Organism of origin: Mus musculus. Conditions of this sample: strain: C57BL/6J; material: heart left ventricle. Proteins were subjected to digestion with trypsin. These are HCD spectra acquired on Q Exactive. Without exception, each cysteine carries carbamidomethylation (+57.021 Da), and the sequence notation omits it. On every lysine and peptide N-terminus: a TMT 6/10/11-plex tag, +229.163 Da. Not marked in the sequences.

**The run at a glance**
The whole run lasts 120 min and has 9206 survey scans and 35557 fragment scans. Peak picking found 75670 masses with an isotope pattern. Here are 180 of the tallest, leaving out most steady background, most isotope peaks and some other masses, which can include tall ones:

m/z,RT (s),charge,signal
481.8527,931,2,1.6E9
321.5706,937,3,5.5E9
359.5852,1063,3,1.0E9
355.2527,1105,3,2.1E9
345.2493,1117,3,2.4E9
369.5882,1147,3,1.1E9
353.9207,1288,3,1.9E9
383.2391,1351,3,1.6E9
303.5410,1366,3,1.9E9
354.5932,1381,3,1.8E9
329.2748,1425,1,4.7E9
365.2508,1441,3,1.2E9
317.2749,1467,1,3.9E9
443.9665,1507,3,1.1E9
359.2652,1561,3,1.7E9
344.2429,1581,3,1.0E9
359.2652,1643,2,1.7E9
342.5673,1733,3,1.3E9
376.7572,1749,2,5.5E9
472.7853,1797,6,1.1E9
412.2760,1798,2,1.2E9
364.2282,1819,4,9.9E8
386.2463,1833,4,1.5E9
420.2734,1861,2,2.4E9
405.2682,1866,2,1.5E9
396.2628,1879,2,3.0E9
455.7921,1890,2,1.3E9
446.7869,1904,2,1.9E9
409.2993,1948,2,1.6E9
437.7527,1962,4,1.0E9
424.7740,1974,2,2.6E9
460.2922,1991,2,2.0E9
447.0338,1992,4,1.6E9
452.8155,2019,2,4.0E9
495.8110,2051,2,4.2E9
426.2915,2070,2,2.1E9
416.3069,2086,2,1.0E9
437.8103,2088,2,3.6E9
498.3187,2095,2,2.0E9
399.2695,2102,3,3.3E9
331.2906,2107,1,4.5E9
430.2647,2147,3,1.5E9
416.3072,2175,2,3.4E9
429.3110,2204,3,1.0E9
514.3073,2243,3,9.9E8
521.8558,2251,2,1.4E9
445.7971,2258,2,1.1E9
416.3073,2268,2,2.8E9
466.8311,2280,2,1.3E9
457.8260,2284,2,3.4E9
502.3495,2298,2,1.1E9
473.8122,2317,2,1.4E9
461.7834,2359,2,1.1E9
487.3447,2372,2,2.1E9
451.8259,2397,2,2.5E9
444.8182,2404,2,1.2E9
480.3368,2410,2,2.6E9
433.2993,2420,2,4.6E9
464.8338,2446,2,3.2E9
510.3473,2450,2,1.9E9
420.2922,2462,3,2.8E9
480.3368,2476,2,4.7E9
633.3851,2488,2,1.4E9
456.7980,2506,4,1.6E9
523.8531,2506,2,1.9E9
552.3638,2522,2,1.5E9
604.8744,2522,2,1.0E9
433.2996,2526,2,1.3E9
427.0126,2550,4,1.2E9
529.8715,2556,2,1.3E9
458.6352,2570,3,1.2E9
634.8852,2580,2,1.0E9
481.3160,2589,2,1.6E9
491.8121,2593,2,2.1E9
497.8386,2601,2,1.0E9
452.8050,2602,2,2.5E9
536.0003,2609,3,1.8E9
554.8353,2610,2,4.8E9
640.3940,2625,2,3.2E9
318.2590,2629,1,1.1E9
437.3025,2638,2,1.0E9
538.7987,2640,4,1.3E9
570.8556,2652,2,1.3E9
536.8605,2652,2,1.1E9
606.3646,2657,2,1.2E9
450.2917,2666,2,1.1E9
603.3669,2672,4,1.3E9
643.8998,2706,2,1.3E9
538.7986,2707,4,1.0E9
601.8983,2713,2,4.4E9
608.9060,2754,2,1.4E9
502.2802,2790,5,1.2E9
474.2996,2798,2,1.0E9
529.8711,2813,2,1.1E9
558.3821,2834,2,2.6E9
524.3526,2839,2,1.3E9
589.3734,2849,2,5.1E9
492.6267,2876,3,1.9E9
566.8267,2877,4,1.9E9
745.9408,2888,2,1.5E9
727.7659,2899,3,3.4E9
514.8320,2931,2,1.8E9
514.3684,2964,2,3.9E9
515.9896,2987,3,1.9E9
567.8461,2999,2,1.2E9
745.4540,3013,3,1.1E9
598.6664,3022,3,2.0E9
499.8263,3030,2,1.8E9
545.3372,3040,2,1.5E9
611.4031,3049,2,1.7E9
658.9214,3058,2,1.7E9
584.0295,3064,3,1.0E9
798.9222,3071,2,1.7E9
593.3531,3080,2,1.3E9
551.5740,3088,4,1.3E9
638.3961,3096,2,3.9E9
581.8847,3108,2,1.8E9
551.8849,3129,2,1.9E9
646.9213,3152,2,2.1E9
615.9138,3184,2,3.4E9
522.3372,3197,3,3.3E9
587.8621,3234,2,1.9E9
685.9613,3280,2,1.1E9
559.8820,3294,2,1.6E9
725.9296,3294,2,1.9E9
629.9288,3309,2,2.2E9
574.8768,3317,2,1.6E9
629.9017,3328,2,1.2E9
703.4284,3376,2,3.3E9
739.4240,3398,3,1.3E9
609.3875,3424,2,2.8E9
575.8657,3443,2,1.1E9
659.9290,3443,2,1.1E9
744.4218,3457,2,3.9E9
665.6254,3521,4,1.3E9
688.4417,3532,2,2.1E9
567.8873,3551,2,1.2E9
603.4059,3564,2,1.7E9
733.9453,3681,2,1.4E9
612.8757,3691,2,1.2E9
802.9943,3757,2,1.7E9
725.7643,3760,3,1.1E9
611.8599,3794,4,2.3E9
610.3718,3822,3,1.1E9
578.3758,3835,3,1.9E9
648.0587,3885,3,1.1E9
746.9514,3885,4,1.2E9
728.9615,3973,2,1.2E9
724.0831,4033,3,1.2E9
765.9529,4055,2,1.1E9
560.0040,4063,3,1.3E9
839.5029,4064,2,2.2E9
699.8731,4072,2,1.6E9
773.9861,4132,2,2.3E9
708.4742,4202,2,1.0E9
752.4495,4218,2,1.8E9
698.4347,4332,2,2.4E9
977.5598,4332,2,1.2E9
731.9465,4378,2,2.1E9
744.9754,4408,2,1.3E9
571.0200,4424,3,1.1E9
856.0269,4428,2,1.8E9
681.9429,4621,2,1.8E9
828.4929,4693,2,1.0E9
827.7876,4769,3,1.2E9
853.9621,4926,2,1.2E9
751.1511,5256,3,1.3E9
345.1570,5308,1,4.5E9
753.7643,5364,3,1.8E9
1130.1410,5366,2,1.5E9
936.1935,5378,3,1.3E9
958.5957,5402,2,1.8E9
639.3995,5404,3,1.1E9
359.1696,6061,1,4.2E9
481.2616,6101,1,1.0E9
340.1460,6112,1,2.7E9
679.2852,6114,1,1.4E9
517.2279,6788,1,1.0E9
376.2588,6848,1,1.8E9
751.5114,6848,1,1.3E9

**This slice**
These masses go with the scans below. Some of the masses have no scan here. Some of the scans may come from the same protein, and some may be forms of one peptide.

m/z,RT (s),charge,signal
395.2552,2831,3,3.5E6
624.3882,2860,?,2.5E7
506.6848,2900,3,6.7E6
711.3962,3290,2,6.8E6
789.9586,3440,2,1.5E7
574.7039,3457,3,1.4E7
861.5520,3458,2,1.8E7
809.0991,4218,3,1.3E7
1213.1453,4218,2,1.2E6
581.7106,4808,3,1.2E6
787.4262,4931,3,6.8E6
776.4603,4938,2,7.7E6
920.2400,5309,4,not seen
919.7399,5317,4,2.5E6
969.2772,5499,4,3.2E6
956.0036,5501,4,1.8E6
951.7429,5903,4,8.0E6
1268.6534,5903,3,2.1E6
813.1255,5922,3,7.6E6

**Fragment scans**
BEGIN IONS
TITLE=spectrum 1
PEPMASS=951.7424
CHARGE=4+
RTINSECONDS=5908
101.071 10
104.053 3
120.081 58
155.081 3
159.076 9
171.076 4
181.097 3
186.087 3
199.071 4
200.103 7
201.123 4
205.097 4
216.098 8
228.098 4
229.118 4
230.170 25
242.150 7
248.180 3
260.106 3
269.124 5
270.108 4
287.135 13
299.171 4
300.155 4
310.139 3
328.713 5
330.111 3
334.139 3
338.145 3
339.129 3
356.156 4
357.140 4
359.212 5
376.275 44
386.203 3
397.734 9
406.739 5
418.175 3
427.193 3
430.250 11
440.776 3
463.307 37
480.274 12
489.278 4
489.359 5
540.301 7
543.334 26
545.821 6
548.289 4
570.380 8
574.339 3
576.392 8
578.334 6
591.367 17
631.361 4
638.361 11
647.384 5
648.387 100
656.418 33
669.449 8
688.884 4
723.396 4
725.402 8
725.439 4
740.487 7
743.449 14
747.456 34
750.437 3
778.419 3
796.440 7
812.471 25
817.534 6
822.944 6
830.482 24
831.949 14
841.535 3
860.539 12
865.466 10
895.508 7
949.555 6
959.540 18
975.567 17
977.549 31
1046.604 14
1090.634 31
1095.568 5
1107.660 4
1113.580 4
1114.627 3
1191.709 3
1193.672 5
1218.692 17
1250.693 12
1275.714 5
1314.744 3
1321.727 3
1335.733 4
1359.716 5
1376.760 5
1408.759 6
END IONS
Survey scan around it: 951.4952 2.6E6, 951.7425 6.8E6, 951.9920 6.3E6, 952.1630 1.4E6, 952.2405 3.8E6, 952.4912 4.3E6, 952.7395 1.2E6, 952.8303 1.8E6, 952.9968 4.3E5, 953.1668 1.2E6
Marked peaks:
m/z 101.071: immonium Q
m/z 104.053: immonium M
m/z 120.081: immonium F
m/z 159.076: internal GT
m/z 186.087: internal QG
m/z 200.103: internal QA
m/z 201.123: internal IS
m/z 205.097: internal GF
m/z 216.098: internal SQ
m/z 229.118: internal DL
m/z 230.170: tag ion
m/z 242.150: internal LQ
m/z 260.106: internal QM
m/z 269.124: internal QGT-H2O
m/z 287.135: internal QGT
m/z 299.171: internal LQG
m/z 300.155: internal ADL
m/z 334.139: internal FAD
m/z 359.212: b1+
m/z 376.275: y1+
m/z 386.203: internal SQAV
m/z 418.175: internal SAQM
m/z 430.250: b2+
m/z 463.307: y2+
m/z 543.334: b3+
m/z 574.339: y3-NH3+
m/z 591.367: y3+
m/z 631.361: y4-NH3+
m/z 648.387: y4+
m/z 656.418: b4+
m/z 725.439: b5-H2O+
m/z 743.449: b5+
m/z 747.456: y5+
m/z 812.471: b6-H2O+
m/z 830.482: b6+
m/z 860.539: y6+
m/z 949.555: a7+
m/z 959.540: b7-H2O+
m/z 975.567: y7+
m/z 977.549: b7+
m/z 1046.604: y8+
m/z 1090.634: b8+
m/z 1193.672: y9+
m/z 1218.692: b9+
m/z 1250.693: y10+
m/z 1275.714: b10+
m/z 1321.727: y11+
m/z 1376.760: b11+
m/z 1408.759: y12+
Candidate sequences: {"EALISSFLQGTSQAVSAQMSESAGFADLVGQSK at M+1": 0.65, "EALISSFLQGTSQAVSAQ[Deamidated]MSESAGFADLVGQSK": 0.30}
Source protein: Obscurin (Obscn, A2AAJ9)

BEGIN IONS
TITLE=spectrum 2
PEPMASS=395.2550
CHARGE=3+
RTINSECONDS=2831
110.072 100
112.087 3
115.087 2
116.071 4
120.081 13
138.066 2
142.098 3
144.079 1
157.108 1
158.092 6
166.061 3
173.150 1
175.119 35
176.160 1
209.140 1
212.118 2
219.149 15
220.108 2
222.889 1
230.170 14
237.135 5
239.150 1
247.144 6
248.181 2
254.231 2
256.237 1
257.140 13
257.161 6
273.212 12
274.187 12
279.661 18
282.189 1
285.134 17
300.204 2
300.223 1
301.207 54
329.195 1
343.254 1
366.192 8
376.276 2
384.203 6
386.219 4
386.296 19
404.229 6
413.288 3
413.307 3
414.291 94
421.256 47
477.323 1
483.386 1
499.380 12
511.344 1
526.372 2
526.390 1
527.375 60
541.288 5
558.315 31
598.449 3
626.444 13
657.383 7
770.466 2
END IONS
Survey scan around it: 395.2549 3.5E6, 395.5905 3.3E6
Marked peaks:
m/z 110.072: immonium H
m/z 112.087: immonium R-NH3
m/z 120.081: immonium F
m/z 157.108: y1-H2O+
m/z 158.092: y1-NH3+
m/z 175.119: y1+
m/z 209.140: internal VH-CO
m/z 219.149: internal FV-CO
m/z 230.170: tag ion
m/z 237.135: internal VH
m/z 247.144: internal FV
m/z 257.140: internal HF-CO
m/z 257.161: y2-NH3+
m/z 273.212: a1+
m/z 274.187: y2+
m/z 279.661: y4++
m/z 285.134: internal HF
m/z 301.207: b1+
m/z 329.195: y5++
m/z 384.203: internal VHF
m/z 386.296: a2+
m/z 404.229: y3-NH3+
m/z 414.291: b2+
m/z 421.256: y3+
m/z 499.380: a3+
m/z 527.375: b3+
m/z 541.288: y4-NH3+
m/z 558.315: y4+
m/z 598.449: a4+
m/z 626.444: b4+
m/z 657.383: y5+
m/z 770.466: y6+
Candidate sequences: {"ALLVHFVR": 0.99}
Source protein: Obscurin (Obscn, A2AAJ9)

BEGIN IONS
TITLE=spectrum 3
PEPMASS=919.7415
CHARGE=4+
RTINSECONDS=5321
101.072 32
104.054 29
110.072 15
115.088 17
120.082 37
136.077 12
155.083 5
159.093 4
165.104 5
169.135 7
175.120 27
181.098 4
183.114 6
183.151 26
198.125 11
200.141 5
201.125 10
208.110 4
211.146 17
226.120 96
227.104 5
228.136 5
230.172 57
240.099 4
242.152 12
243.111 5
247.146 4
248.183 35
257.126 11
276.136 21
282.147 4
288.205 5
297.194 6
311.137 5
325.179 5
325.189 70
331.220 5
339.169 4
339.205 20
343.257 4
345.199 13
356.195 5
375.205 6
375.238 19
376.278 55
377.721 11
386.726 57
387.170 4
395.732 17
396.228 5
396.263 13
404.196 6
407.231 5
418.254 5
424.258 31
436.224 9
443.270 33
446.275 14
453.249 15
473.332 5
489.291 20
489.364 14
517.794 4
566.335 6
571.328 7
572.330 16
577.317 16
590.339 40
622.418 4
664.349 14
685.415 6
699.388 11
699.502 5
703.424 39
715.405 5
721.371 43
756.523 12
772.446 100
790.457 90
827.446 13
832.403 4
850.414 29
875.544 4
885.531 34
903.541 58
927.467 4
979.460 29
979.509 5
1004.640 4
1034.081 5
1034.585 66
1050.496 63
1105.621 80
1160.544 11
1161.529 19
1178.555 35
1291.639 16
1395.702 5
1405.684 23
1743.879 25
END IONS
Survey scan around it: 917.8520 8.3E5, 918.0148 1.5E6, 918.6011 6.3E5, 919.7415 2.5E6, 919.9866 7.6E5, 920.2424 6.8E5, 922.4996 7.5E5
Marked peaks:
m/z 101.072: immonium Q
m/z 104.054: immonium M
m/z 120.082: immonium F
m/z 175.120: y1+
m/z 183.114: internal LS-H2O
m/z 183.151: internal PL-CO
m/z 198.125: internal PQ-CO
m/z 200.141: internal QV-CO
m/z 201.125: internal LS
m/z 211.146: internal PL
m/z 226.120: internal PQ
m/z 228.136: internal QV
m/z 230.172: tag ion
m/z 242.152: internal LQ
m/z 243.111: internal QN
m/z 247.146: internal VF
m/z 257.126: internal QQ
m/z 276.136: internal FQ
m/z 288.205: y2+
m/z 325.189: internal PQV
m/z 331.220: b1+
m/z 339.205: internal QPL
m/z 356.195: internal LQN
m/z 375.205: internal VFQ
m/z 375.238: y3+
m/z 396.228: internal APQV
m/z 404.196: internal FQQ
m/z 418.254: b2+
m/z 424.258: internal PQVV
m/z 446.275: y4+
m/z 453.249: internal PLQN
m/z 489.291: b3+
m/z 566.335: internal PLQNL
m/z 571.328: internal PQVVF
m/z 572.330: b4-H2O+
m/z 577.317: y5+
m/z 590.339: b4+
m/z 664.349: y6+
m/z 685.415: b5-H2O+
m/z 699.388: internal PQVVFQ
m/z 703.424: b5+
m/z 721.371: y7+
m/z 772.446: b6-H2O+
m/z 790.457: b6+
m/z 832.403: y8-H2O+
m/z 850.414: y8+
m/z 875.544: a7+
m/z 885.531: b7-H2O+
m/z 903.541: b7+
m/z 927.467: y17-H2O++
m/z 979.460: y9+
m/z 1034.585: b8+
m/z 1050.496: y10+
m/z 1105.621: b9+
m/z 1160.544: y11-H2O+
m/z 1161.529: y11-NH3+
m/z 1178.555: y11+
m/z 1291.639: y12+
m/z 1405.684: y13+
m/z 1743.879: y16+
Candidate sequences: {"TSATLSIMAPQVVFQQPLQNLQAEEGSMASLR at M+1": 0.85, "anything else": 0.15}
Source protein: Obscurin (Obscn, A2AAJ9)

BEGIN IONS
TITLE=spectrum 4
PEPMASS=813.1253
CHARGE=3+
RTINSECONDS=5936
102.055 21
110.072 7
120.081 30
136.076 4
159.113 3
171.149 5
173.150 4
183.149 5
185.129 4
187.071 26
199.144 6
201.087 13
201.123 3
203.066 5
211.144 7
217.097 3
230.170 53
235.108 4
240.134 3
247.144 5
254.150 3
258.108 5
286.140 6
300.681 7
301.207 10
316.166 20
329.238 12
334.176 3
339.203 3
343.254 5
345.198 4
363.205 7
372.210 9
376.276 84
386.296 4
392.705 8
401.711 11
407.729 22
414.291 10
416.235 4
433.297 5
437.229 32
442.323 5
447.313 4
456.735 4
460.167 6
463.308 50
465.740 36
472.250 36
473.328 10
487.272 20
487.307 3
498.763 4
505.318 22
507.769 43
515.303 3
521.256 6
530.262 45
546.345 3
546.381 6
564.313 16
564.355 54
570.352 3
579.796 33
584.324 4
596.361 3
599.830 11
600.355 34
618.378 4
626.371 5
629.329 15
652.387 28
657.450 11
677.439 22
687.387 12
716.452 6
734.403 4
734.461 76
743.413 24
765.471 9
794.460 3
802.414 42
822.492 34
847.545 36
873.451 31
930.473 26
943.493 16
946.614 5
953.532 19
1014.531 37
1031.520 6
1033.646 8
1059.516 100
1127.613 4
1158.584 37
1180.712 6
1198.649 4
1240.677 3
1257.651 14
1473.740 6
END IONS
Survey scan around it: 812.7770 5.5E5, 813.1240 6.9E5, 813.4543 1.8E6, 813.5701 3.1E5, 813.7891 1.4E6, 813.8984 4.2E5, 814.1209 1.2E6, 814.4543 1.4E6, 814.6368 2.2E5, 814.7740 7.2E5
Marked peaks:
m/z 102.055: immonium E
m/z 120.081: immonium F
m/z 171.149: internal VV-CO
m/z 185.129: internal AL
m/z 187.071: internal DA
m/z 199.144: internal VV
m/z 201.123: internal LS
m/z 203.066: internal SD
m/z 217.097: internal FS-H2O
m/z 230.170: tag ion
m/z 235.108: internal FS
m/z 247.144: internal VF
m/z 258.108: internal AGE
m/z 286.140: internal GEV
m/z 316.166: internal VFS-H2O
m/z 334.176: internal VFS
m/z 345.198: b1+
m/z 376.276: y1+
m/z 416.235: b2+
m/z 463.308: y2+
m/z 487.272: b3+
m/z 546.345: y3-H2O+
m/z 564.355: y3+
m/z 600.355: b4+
m/z 677.439: y4+
m/z 687.387: b5+
m/z 716.452: y5-H2O+
m/z 734.461: y5+
m/z 802.414: b6+
m/z 847.545: y6+
m/z 873.451: b7+
m/z 930.473: b8+
m/z 946.614: y7+
m/z 1031.520: a9+
m/z 1033.646: y8+
m/z 1059.516: b9+
m/z 1158.584: b10+
m/z 1180.712: y9+
m/z 1257.651: b11+
m/z 1473.740: b13-H2O+
Candidate sequences: {"DAALSDAGEVVFSVLGLTSK": 0.99}
Source protein: Obscurin (Obscn, A2AAJ9)
Another precursor seems to contribute: VPSTEAEALASSLMGLFEK/3 at m/z 813.45, with y2+ 505.318, y3+ 652.387, b5+ 743.413, y4+ 765.471, y5+ 822.492, b7+ 943.493, y6+ 953.532, b8+ 1014.531, b9+ 1127.613, b10+ 1198.649, y9+ 1240.677

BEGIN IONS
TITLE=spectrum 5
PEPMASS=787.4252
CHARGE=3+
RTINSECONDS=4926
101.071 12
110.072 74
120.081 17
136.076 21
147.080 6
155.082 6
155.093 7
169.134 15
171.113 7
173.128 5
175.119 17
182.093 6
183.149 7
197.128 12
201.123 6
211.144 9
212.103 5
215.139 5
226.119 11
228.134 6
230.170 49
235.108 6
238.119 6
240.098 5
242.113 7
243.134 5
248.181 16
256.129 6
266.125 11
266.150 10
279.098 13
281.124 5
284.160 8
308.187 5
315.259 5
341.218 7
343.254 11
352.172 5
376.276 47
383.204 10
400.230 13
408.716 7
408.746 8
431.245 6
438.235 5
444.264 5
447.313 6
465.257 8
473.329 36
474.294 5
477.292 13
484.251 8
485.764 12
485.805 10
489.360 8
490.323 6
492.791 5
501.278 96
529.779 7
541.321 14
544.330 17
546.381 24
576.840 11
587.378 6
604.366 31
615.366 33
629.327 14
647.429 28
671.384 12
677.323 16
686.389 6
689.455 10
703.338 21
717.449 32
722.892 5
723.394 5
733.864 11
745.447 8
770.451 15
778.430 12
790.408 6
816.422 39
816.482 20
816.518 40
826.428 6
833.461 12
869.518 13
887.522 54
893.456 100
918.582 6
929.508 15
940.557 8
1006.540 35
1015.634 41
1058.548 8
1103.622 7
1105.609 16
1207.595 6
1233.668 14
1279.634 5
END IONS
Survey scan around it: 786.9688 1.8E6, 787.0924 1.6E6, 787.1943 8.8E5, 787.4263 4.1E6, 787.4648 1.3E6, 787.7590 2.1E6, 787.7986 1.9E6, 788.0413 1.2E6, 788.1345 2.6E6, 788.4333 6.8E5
Marked peaks:
m/z 101.071: immonium Q
m/z 136.076: immonium Y
m/z 175.119: y1+
m/z 230.170: tag ion
m/z 383.204: y3-NH3+
m/z 400.230: y3+
m/z 671.384: y6+
m/z 703.338: b4+
m/z 770.451: y7+
m/z 816.422: b5+
m/z 869.518: y8+
m/z 929.508: b6+
m/z 940.557: y9+
m/z 1058.548: b7+
m/z 1103.622: y10+
Candidate sequences: {"QNCALLEQAYAVVSALPQR": 0.90}
Source protein: Obscurin (Obscn, A2AAJ9)
Another precursor seems to contribute: LFNLVHQAYEVLSDPQTR/3 at m/z 787.09, with b2+ 490.323, y4+ 501.278, b3+ 604.366, b4+ 717.449, b5+ 816.518, y10+ 1207.595

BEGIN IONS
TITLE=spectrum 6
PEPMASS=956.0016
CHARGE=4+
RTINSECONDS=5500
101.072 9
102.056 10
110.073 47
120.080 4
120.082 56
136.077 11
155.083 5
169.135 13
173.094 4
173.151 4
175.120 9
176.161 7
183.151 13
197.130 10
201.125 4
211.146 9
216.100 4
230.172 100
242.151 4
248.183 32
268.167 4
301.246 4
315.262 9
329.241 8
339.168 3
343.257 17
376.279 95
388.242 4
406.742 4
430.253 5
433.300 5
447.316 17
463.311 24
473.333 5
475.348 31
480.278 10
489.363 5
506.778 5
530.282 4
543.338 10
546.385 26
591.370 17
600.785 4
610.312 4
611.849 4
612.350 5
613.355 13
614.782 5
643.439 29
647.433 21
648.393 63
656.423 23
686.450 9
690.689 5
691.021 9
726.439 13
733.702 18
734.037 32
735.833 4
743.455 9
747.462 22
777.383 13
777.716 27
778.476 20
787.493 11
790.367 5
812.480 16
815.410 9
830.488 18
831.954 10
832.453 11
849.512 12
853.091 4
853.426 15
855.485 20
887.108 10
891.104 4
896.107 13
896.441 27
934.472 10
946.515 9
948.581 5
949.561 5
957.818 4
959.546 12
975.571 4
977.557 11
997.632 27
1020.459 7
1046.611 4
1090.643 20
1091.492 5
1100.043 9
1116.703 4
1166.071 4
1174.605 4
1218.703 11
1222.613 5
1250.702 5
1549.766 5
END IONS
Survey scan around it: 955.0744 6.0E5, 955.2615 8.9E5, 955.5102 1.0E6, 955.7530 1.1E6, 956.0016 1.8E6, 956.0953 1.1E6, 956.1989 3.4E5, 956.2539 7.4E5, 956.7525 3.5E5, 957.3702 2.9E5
Marked peaks:
m/z 101.072: immonium Q
m/z 102.056: immonium E
m/z 120.080: immonium F
m/z 216.100: internal SAG
m/z 230.172: tag ion
m/z 376.279: y1+
m/z 430.253: b2+
m/z 463.311: y2+
m/z 543.338: b3+
m/z 591.370: y3+
m/z 648.393: y4+
m/z 656.423: b4+
m/z 743.455: b5+
m/z 747.462: y5+
m/z 812.480: b6-H2O+
m/z 830.488: b6+
m/z 949.561: a7+
m/z 959.546: b7-H2O+
m/z 975.571: y7+
m/z 977.557: b7+
m/z 1046.611: y8+
m/z 1090.643: b8+
m/z 1218.703: b9+
m/z 1250.702: y10+
Candidate sequences: {"EALISSFLQGTSQAVSAQM[Oxidation]SESAGFADLVGQSK at M+2": 0.95}
Source protein: Obscurin (Obscn, A2AAJ9)

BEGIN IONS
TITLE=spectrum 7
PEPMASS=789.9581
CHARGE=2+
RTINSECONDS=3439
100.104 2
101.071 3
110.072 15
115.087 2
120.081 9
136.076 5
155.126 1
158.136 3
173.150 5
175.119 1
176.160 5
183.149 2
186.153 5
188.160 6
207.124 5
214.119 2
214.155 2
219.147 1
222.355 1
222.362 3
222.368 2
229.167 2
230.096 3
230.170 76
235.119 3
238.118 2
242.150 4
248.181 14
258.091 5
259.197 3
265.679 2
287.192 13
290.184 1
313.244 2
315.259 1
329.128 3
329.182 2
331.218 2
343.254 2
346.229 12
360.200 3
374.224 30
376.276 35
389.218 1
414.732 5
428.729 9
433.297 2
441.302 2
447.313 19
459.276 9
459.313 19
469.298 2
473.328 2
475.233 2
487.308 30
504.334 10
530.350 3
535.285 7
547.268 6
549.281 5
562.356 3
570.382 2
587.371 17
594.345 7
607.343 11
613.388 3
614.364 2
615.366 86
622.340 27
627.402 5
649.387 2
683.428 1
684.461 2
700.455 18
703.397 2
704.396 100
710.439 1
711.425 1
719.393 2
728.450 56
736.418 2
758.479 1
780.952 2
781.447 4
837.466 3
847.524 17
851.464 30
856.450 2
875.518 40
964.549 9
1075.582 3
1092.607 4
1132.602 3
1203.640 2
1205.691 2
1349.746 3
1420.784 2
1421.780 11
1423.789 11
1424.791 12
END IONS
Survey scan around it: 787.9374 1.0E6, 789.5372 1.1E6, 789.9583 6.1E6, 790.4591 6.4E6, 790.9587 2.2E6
Marked peaks:
m/z 101.071: immonium Q
m/z 120.081: immonium F
m/z 214.155: internal LQ-CO
m/z 230.096: internal PC-CO
m/z 230.170: tag ion
m/z 242.150: internal LQ
m/z 258.091: internal PC
m/z 259.197: a1+
m/z 287.192: b1+
m/z 329.128: internal PCA
m/z 329.182: internal SLQ
m/z 346.229: a2+
m/z 374.224: b2+
m/z 376.276: y1+
m/z 389.218: internal QLF
m/z 447.313: y2+
m/z 459.313: a3+
m/z 469.298: b3-H2O+
m/z 487.308: b3+
m/z 587.371: a4+
m/z 607.343: y3+
m/z 615.366: b4+
m/z 700.455: a5+
m/z 704.396: y4+
m/z 710.439: b5-H2O+
m/z 711.425: b5-NH3+
m/z 728.450: b5+
m/z 780.952: precursor-H2O++
m/z 781.447: precursor-NH3++
m/z 847.524: a6+
m/z 851.464: y5+
m/z 875.518: b6+
m/z 964.549: y6+
m/z 1075.582: y7-NH3+
m/z 1092.607: y7+
m/z 1132.602: b8+
m/z 1203.640: b9+
m/z 1205.691: y8+
Candidate sequences: {"GSLQLFPCAK": 0.99}
Source protein: Obscurin (Obscn, A2AAJ9)

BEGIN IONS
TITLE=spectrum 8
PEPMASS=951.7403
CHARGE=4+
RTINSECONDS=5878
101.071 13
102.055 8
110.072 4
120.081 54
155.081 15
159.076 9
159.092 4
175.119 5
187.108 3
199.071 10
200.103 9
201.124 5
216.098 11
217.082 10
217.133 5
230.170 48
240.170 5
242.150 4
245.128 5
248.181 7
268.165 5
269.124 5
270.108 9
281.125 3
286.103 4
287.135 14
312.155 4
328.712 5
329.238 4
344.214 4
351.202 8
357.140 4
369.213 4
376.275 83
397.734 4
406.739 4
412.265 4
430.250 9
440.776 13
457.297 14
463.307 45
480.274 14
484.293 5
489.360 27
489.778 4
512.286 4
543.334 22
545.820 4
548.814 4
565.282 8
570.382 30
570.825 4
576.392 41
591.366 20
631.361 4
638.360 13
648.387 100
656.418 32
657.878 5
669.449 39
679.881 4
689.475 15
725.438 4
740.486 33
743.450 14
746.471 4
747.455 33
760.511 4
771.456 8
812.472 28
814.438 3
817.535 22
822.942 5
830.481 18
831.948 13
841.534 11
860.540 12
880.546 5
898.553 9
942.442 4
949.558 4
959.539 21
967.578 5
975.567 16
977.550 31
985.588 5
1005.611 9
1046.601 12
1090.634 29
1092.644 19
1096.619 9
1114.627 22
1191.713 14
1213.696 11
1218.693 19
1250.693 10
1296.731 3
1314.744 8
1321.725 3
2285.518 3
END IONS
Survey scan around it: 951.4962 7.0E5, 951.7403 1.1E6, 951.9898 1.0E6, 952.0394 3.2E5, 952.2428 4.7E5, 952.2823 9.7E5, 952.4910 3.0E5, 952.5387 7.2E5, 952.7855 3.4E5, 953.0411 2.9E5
Marked peaks:
m/z 101.071: immonium Q
m/z 102.055: immonium E
m/z 120.081: immonium F
m/z 159.076: internal GT
m/z 187.108: internal VS
m/z 199.071: internal SE-H2O
m/z 200.103: internal QA
m/z 201.124: internal IS
m/z 216.098: internal SQ
m/z 217.082: internal SE
m/z 230.170: tag ion
m/z 242.150: internal LQ
m/z 269.124: internal QGT-H2O
m/z 287.135: internal QGT
m/z 376.275: y1+
m/z 430.250: b2+
m/z 463.307: y2+
m/z 543.334: b3+
m/z 591.366: y3+
m/z 631.361: y4-NH3+
m/z 648.387: y4+
m/z 656.418: b4+
m/z 725.438: b5-H2O+
m/z 743.450: b5+
m/z 747.455: y5+
m/z 812.472: b6-H2O+
m/z 830.481: b6+
m/z 860.540: y6+
m/z 949.558: a7+
m/z 959.539: b7-H2O+
m/z 975.567: y7+
m/z 977.550: b7+
m/z 1046.601: y8+
m/z 1090.634: b8+
m/z 1218.693: b9+
m/z 1250.693: y10+
m/z 1321.725: y11+
Candidate sequences: {"EALISSFLQGTSQAVSAQ[Deamidated]MSESAGFADLVGQSK": 0.45, "EALISSFLQGTSQAVSAQMSESAGFADLVGQSK at M+1": 0.40, "anything else": 0.15}
Source protein: Obscurin (Obscn, A2AAJ9)

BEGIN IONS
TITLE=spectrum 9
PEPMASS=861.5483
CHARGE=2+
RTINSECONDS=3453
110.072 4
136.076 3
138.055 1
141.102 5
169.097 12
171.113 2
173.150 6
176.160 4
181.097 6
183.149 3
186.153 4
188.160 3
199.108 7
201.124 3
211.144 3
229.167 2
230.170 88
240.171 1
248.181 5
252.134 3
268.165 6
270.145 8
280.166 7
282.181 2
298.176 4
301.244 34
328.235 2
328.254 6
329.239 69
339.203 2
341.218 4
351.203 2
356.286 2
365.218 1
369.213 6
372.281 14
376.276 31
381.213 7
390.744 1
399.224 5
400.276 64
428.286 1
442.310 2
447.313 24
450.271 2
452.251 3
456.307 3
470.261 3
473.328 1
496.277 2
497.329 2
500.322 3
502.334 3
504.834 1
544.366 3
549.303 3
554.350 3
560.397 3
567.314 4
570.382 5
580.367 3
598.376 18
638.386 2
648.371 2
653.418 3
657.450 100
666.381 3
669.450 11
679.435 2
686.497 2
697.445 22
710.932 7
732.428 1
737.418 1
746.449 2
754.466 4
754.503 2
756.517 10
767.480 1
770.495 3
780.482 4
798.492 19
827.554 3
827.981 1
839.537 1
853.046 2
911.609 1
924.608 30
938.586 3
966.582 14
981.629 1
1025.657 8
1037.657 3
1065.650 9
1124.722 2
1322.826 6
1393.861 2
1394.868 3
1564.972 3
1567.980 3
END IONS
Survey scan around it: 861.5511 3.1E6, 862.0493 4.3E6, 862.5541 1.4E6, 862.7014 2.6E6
Marked peaks:
m/z 141.102: internal AP-CO
m/z 169.097: internal AP
m/z 171.113: internal AV
m/z 181.097: internal PT-H2O
m/z 183.149: internal PL-CO
m/z 199.108: internal PT
m/z 201.124: internal TV
m/z 211.144: internal PL
m/z 230.170: tag ion
m/z 252.134: internal APT-H2O
m/z 268.165: internal PAV
m/z 270.145: internal APT
m/z 280.166: internal PTV-H2O
m/z 282.181: internal PLA
m/z 298.176: internal PTV
m/z 301.244: a1+
m/z 329.239: b1+
m/z 365.218: internal PAVP
m/z 369.213: internal APTV
m/z 372.281: a2+
m/z 376.276: y1+
m/z 399.224: internal PTVT
m/z 400.276: b2+
m/z 447.313: y2+
m/z 496.277: internal PTVTP
m/z 497.329: b3+
m/z 554.350: y9-NH3++
m/z 560.397: y3+
m/z 567.314: internal PTVTPA
m/z 570.382: a4+
m/z 580.367: b4-H2O+
m/z 598.376: b4+
m/z 657.450: y4+
m/z 669.450: a5+
m/z 679.435: b5-H2O+
m/z 697.445: b5+
m/z 756.517: y5+
m/z 770.495: a6+
m/z 780.482: b6-H2O+
m/z 798.492: b6+
m/z 827.554: y6+
m/z 924.608: y7+
m/z 938.586: a8+
m/z 966.582: b8+
m/z 1025.657: y8+
m/z 1037.657: a9+
m/z 1065.650: b9+
m/z 1124.722: y9+
m/z 1322.826: y11+
m/z 1393.861: y12+
m/z 1394.868: y12+ M+1
Candidate sequences: {"VAPTVTPAVPLAK": 0.99}
Source protein: Obscurin (Obscn, A2AAJ9)

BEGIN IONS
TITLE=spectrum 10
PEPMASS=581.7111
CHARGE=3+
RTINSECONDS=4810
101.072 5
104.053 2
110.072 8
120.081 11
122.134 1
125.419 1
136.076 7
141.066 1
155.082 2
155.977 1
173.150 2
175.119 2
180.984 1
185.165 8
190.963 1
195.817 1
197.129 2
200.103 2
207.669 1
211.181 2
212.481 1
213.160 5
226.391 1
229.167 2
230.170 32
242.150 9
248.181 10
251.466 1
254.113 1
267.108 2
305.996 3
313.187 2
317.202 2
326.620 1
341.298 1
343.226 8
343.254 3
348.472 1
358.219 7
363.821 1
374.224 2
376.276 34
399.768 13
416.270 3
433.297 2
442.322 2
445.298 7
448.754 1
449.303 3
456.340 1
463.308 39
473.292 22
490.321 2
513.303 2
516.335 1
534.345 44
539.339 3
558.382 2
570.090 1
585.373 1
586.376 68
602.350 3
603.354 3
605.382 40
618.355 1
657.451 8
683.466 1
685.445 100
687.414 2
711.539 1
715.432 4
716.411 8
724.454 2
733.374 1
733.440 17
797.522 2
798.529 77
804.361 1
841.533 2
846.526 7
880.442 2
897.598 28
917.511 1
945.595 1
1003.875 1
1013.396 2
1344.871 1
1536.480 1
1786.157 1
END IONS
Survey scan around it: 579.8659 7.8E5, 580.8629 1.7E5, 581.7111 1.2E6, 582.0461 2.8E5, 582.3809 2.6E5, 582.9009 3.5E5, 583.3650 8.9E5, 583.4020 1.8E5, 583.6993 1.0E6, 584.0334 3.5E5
Marked peaks:
m/z 101.072: immonium Q
m/z 185.165: internal VL-CO
m/z 200.103: internal QA
m/z 213.160: internal VL
m/z 230.170: tag ion
m/z 242.150: internal IQ
m/z 313.187: internal IQA
m/z 317.202: b1+
m/z 358.219: y5-H2O++
m/z 374.224: b2+
m/z 376.276: y1+
m/z 445.298: a3+
m/z 463.308: y2+
m/z 473.292: b3+
m/z 516.335: y3-H2O+
m/z 534.345: y3+
m/z 558.382: a4+
m/z 586.376: b4+
m/z 605.382: y4+
m/z 657.451: a5+
m/z 685.445: b5+
m/z 715.432: y5-H2O+
m/z 716.411: y5-NH3+
m/z 733.440: y5+
m/z 798.529: b6+
m/z 846.526: y6+
m/z 897.598: b7+
m/z 945.595: y7+
Candidate sequences: {"SGVLVLVIQAASK": 0.99}
Source protein: Obscurin (Obscn, A2AAJ9)

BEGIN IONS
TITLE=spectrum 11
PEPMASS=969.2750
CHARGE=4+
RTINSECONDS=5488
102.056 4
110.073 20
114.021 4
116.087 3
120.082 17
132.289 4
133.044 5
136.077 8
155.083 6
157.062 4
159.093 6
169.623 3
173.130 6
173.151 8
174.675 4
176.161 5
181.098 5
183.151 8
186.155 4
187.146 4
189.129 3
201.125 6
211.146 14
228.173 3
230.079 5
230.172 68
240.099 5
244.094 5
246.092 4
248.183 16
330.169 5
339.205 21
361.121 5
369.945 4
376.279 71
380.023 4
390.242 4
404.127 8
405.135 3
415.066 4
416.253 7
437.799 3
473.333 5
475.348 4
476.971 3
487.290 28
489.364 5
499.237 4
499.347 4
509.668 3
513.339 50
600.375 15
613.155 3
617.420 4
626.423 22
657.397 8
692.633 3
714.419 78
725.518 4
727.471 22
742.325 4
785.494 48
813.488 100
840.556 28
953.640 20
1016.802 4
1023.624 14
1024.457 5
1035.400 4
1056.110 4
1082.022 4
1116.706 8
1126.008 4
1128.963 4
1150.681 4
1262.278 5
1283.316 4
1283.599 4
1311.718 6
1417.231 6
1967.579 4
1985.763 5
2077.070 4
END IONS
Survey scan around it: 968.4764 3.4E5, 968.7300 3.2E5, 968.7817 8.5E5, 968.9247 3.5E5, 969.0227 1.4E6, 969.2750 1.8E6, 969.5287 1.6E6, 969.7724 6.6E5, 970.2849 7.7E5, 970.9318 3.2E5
Marked peaks:
m/z 102.056: immonium E
m/z 110.073: immonium H
m/z 133.044: immonium C(cam)
m/z 136.077: immonium Y
m/z 159.093: immonium W
m/z 173.130: internal TV-CO
m/z 183.151: internal PL-CO
m/z 201.125: internal TV
m/z 211.146: internal PL
m/z 230.079: internal ND
m/z 230.172: tag ion
m/z 244.094: internal NE
m/z 246.092: internal MN
m/z 330.169: internal DIT
m/z 339.205: internal PLQ
m/z 361.121: internal MND
m/z 376.279: y1+
m/z 390.242: internal LYL
m/z 404.127: internal CNE
m/z 416.253: b1+
m/z 487.290: b2+
m/z 499.237: internal PLQC
m/z 513.339: y2+
m/z 600.375: b3+
m/z 626.423: y3+
m/z 657.397: b4+
m/z 714.419: b5+
m/z 727.471: y4+
m/z 742.325: internal PLQCNE
m/z 785.494: a6+
m/z 813.488: b6+
m/z 840.556: y5+
m/z 953.640: y6+
m/z 1023.624: b8+
m/z 1116.706: y7+
m/z 1311.718: b10+
Candidate sequences: {"WALGGVPLQCNEMNDITVEQGTLYLLTLHK at M+2": 0.90}
Source protein: Obscurin (Obscn, A2AAJ9)

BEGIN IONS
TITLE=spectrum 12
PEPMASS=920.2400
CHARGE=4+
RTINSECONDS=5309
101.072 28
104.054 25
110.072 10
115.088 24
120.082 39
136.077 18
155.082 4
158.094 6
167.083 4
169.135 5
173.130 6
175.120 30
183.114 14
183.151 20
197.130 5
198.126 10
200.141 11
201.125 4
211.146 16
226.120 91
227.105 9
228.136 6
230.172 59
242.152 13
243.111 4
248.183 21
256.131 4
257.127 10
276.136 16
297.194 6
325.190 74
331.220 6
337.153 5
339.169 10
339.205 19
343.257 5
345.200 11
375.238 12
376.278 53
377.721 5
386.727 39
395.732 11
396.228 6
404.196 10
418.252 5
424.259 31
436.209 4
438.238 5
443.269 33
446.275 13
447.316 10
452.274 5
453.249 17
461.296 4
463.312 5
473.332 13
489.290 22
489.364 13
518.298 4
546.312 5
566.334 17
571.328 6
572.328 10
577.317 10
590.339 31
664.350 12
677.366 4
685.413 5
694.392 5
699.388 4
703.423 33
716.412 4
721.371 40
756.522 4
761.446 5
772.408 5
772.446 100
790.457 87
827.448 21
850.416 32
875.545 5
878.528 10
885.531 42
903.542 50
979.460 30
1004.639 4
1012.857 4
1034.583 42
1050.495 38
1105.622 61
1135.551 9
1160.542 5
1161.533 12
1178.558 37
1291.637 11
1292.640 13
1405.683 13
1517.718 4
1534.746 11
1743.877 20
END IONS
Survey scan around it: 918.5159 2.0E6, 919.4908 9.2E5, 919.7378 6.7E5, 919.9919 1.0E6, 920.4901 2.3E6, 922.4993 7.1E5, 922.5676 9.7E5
Marked peaks:
m/z 101.072: immonium Q
m/z 104.054: immonium M
m/z 120.082: immonium F
m/z 158.094: y1-NH3+
m/z 173.130: internal LS-CO
m/z 175.120: y1+
m/z 183.114: internal LS-H2O
m/z 183.151: internal PL-CO
m/z 198.126: internal PQ-CO
m/z 200.141: internal QV-CO
m/z 201.125: internal LS
m/z 211.146: internal PL
m/z 226.120: internal PQ
m/z 228.136: internal QV
m/z 230.172: tag ion
m/z 242.152: internal LQ
m/z 243.111: internal QN
m/z 257.127: internal QQ
m/z 276.136: internal FQ
m/z 325.190: internal PQV
m/z 331.220: b1+
m/z 339.205: internal QPL
m/z 375.238: y3+
m/z 396.228: internal APQV
m/z 404.196: internal FQQ
m/z 418.252: b2+
m/z 424.259: internal PQVV
m/z 446.275: y4+
m/z 453.249: internal PLQN
m/z 461.296: a3+
m/z 489.290: b3+
m/z 566.334: internal PLQNL
m/z 571.328: internal PQVVF
m/z 572.328: b4-H2O+
m/z 577.317: y5+
m/z 590.339: b4+
m/z 664.350: y6+
m/z 685.413: b5-H2O+
m/z 694.392: internal PLQNLQ
m/z 699.388: internal PQVVFQ
m/z 703.423: b5+
m/z 721.371: y7+
m/z 772.446: b6-H2O+
m/z 790.457: b6+
m/z 850.416: y8+
m/z 875.545: a7+
m/z 885.531: b7-H2O+
m/z 903.542: b7+
m/z 979.460: y9+
m/z 1034.583: b8+
m/z 1050.495: y10+
m/z 1105.622: b9+
m/z 1160.542: y11-H2O+
m/z 1161.533: y11-NH3+
m/z 1178.558: y11+
m/z 1291.637: y12+
m/z 1292.640: y12+ M+1
m/z 1405.683: y13+
m/z 1743.877: y16+
Candidate sequences: {"TSATLSIMAPQVVFQQPLQNLQAEEGSMASLR at M+3": 0.95}
Source protein: Obscurin (Obscn, A2AAJ9)

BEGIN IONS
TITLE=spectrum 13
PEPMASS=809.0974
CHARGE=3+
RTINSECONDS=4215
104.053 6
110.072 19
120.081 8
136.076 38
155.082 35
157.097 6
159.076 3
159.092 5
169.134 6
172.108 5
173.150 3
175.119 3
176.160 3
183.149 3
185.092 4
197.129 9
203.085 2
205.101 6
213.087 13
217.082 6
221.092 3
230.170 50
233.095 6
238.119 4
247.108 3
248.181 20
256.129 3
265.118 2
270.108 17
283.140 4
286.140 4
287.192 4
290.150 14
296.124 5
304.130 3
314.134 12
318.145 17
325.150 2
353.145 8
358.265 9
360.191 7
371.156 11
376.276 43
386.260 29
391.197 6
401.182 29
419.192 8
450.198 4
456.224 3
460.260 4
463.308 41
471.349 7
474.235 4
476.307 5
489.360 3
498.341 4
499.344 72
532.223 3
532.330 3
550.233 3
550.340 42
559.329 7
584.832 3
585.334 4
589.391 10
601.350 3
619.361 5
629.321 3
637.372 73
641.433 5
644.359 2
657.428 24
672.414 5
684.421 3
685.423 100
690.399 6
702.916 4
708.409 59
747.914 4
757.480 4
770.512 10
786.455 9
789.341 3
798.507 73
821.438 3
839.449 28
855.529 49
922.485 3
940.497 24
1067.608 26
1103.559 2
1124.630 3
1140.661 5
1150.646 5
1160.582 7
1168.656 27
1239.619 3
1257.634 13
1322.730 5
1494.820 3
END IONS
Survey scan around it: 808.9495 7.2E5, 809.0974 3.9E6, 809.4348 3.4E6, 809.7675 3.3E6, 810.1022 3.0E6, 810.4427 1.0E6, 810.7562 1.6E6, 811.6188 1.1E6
Marked peaks:
m/z 104.053: immonium M
m/z 136.076: immonium Y
m/z 155.082: internal GP
m/z 159.076: internal AS
m/z 159.092: immonium W
m/z 185.092: internal PD-CO
m/z 203.085: internal MA
m/z 205.101: internal TM-CO
m/z 213.087: internal PD
m/z 217.082: internal DT
m/z 221.092: internal GY
m/z 230.170: tag ion
m/z 233.095: internal TM
m/z 238.119: internal TPG-H2O
m/z 247.108: internal YT-H2O
m/z 256.129: internal TPG
m/z 265.118: internal YT
m/z 270.108: internal GPD
m/z 287.192: b1+
m/z 296.124: internal PDT-H2O
m/z 304.130: internal TMA
m/z 314.134: internal PDT
m/z 318.145: internal PGY
m/z 358.265: a2+
m/z 371.156: internal GPDT
m/z 376.276: y1+
m/z 386.260: b2+
m/z 419.192: internal TPGY
m/z 463.308: y2+
m/z 471.349: a3+
m/z 499.344: b3+
m/z 532.330: y3-H2O+
m/z 550.233: internal PGYTM
m/z 550.340: y3+
m/z 619.361: y4-H2O+
m/z 629.321: y10++
m/z 637.372: y4+
m/z 657.428: a4+
m/z 685.423: b4+
m/z 690.399: y5-H2O+
m/z 708.409: y5+
m/z 770.512: a5+
m/z 798.507: b5+
m/z 821.438: y6-H2O+
m/z 839.449: y6+
m/z 855.529: b6+
m/z 922.485: y7-H2O+
m/z 940.497: y7+
m/z 1067.608: b8+
m/z 1103.559: y8+
m/z 1140.661: a9+
m/z 1150.646: b9-H2O+
m/z 1160.582: y9+
m/z 1168.656: b9+
m/z 1239.619: y10-H2O+
m/z 1257.634: y10+
m/z 1322.730: b11+
Candidate sequences: {"GVLWIGPDTPGYTMASSSK": 0.99}
Source protein: Obscurin (Obscn, A2AAJ9)

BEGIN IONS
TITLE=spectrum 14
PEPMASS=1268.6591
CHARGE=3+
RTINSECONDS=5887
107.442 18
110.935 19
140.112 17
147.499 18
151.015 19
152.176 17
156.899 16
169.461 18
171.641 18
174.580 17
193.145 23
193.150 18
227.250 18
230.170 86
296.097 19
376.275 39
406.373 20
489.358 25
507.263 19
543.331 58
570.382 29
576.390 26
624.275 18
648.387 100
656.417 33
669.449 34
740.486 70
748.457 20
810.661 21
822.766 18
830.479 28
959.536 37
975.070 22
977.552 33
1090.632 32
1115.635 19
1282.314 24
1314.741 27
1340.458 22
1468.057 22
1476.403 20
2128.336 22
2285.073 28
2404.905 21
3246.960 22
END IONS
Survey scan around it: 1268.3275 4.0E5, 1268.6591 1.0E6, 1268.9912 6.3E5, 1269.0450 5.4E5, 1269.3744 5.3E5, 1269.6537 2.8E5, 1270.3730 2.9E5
Marked peaks:
m/z 230.170: tag ion
m/z 376.275: y1+
m/z 543.331: b3+
m/z 648.387: y4+
m/z 656.417: b4+
m/z 830.479: b6+
m/z 959.536: b7-H2O+
m/z 977.552: b7+
m/z 1090.632: b8+
Candidate sequences: {"EALISSFLQGTSQAVSAQMSESAGFADLVGQSK at M+1": 0.55, "anything else": 0.45}
Source protein: Obscurin (Obscn, A2AAJ9), if the peptide is right

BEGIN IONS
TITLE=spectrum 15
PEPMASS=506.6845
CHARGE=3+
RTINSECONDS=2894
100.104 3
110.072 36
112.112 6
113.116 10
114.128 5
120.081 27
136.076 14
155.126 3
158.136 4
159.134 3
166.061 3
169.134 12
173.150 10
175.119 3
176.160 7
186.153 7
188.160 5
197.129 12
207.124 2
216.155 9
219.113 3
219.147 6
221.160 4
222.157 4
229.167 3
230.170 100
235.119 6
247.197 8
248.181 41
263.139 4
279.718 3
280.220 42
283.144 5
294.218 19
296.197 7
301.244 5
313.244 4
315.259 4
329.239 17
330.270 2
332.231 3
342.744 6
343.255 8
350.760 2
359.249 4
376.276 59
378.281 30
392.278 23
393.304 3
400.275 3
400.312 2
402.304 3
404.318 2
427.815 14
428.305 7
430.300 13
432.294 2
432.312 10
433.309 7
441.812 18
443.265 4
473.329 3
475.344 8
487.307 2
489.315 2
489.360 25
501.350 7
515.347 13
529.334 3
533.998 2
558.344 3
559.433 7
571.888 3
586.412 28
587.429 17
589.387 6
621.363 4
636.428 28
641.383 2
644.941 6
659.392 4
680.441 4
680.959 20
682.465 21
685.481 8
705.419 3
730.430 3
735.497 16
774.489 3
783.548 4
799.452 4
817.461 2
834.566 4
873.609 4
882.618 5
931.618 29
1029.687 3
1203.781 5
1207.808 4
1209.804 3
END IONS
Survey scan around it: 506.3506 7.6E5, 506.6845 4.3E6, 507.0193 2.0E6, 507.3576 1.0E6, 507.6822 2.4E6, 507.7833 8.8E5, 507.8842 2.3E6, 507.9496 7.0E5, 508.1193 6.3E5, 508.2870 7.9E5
Marked peaks:
m/z 120.081: immonium F
m/z 230.170: tag ion
m/z 294.218: b1++
m/z 296.197: internal PVV
m/z 342.744: b2++
m/z 359.249: y1-NH3+
m/z 376.276: y1+
m/z 392.278: b3++
m/z 441.812: b4++
m/z 443.265: internal PVVF
m/z 489.360: y2+
m/z 515.347: b5++
m/z 559.433: a1+
m/z 571.888: b6++
m/z 587.429: b1+
m/z 636.428: y3+
m/z 735.497: y4+
m/z 783.548: b3+
m/z 834.566: y5+
m/z 882.618: b4+
m/z 931.618: y6+
m/z 1029.687: b5+
Candidate sequences: {"KPVVFLK": 0.99}
Source protein: Obscurin (Obscn, A2AAJ9)

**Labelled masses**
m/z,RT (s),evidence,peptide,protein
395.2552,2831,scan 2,ALLVHFVR,Obscn
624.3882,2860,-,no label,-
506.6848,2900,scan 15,KPVVFLK,Obscn
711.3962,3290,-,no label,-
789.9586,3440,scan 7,GSLQLFPCAK,Obscn
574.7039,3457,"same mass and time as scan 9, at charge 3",VAPTVTPAVPLAK,Obscn
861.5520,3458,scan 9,VAPTVTPAVPLAK,Obscn
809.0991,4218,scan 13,GVLWIGPDTPGYTMASSSK,Obscn
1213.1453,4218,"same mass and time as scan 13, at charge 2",GVLWIGPDTPGYTMASSSK,Obscn
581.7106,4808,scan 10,SGVLVLVIQAASK,Obscn
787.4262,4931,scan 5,QNCALLEQAYAVVSALPQR,Obscn
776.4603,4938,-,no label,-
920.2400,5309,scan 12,TSATLSIMAPQVVFQQPLQNLQAEEGSMASLR at M+3,Obscn
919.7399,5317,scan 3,TSATLSIMAPQVVFQQPLQNLQAEEGSMASLR at M+1,Obscn
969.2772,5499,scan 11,WALGGVPLQCNEMNDITVEQGTLYLLTLHK at M+2,Obscn
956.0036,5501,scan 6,EALISSFLQGTSQAVSAQM[Oxidation]SESAGFADLVGQSK at M+2,Obscn
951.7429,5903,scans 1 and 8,EALISSFLQGTSQAVSAQMSESAGFADLVGQSK at M+1 (uncertain),Obscn
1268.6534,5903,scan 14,EALISSFLQGTSQAVSAQMSESAGFADLVGQSK at M+1 (uncertain),"Obscn, if the peptide is right"
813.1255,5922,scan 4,DAALSDAGEVVFSVLGLTSK,Obscn

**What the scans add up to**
- Scans 1, 2, 3, 4, 5, 6, 7, 8, 9, 10, 11, 12, 13 and 15: 11 peptides of Obscurin (Obscn, A2AAJ9). These scans cover residues 3077-3083, 3230-3249, 3791-3798, 4824-4855, 4959-4968, 5229-5258, 6054-6066, 6361-6379, 6429-6461, 6804-6822 and 7111-7123 of its 8886 residues. Scan 14 may belong here too.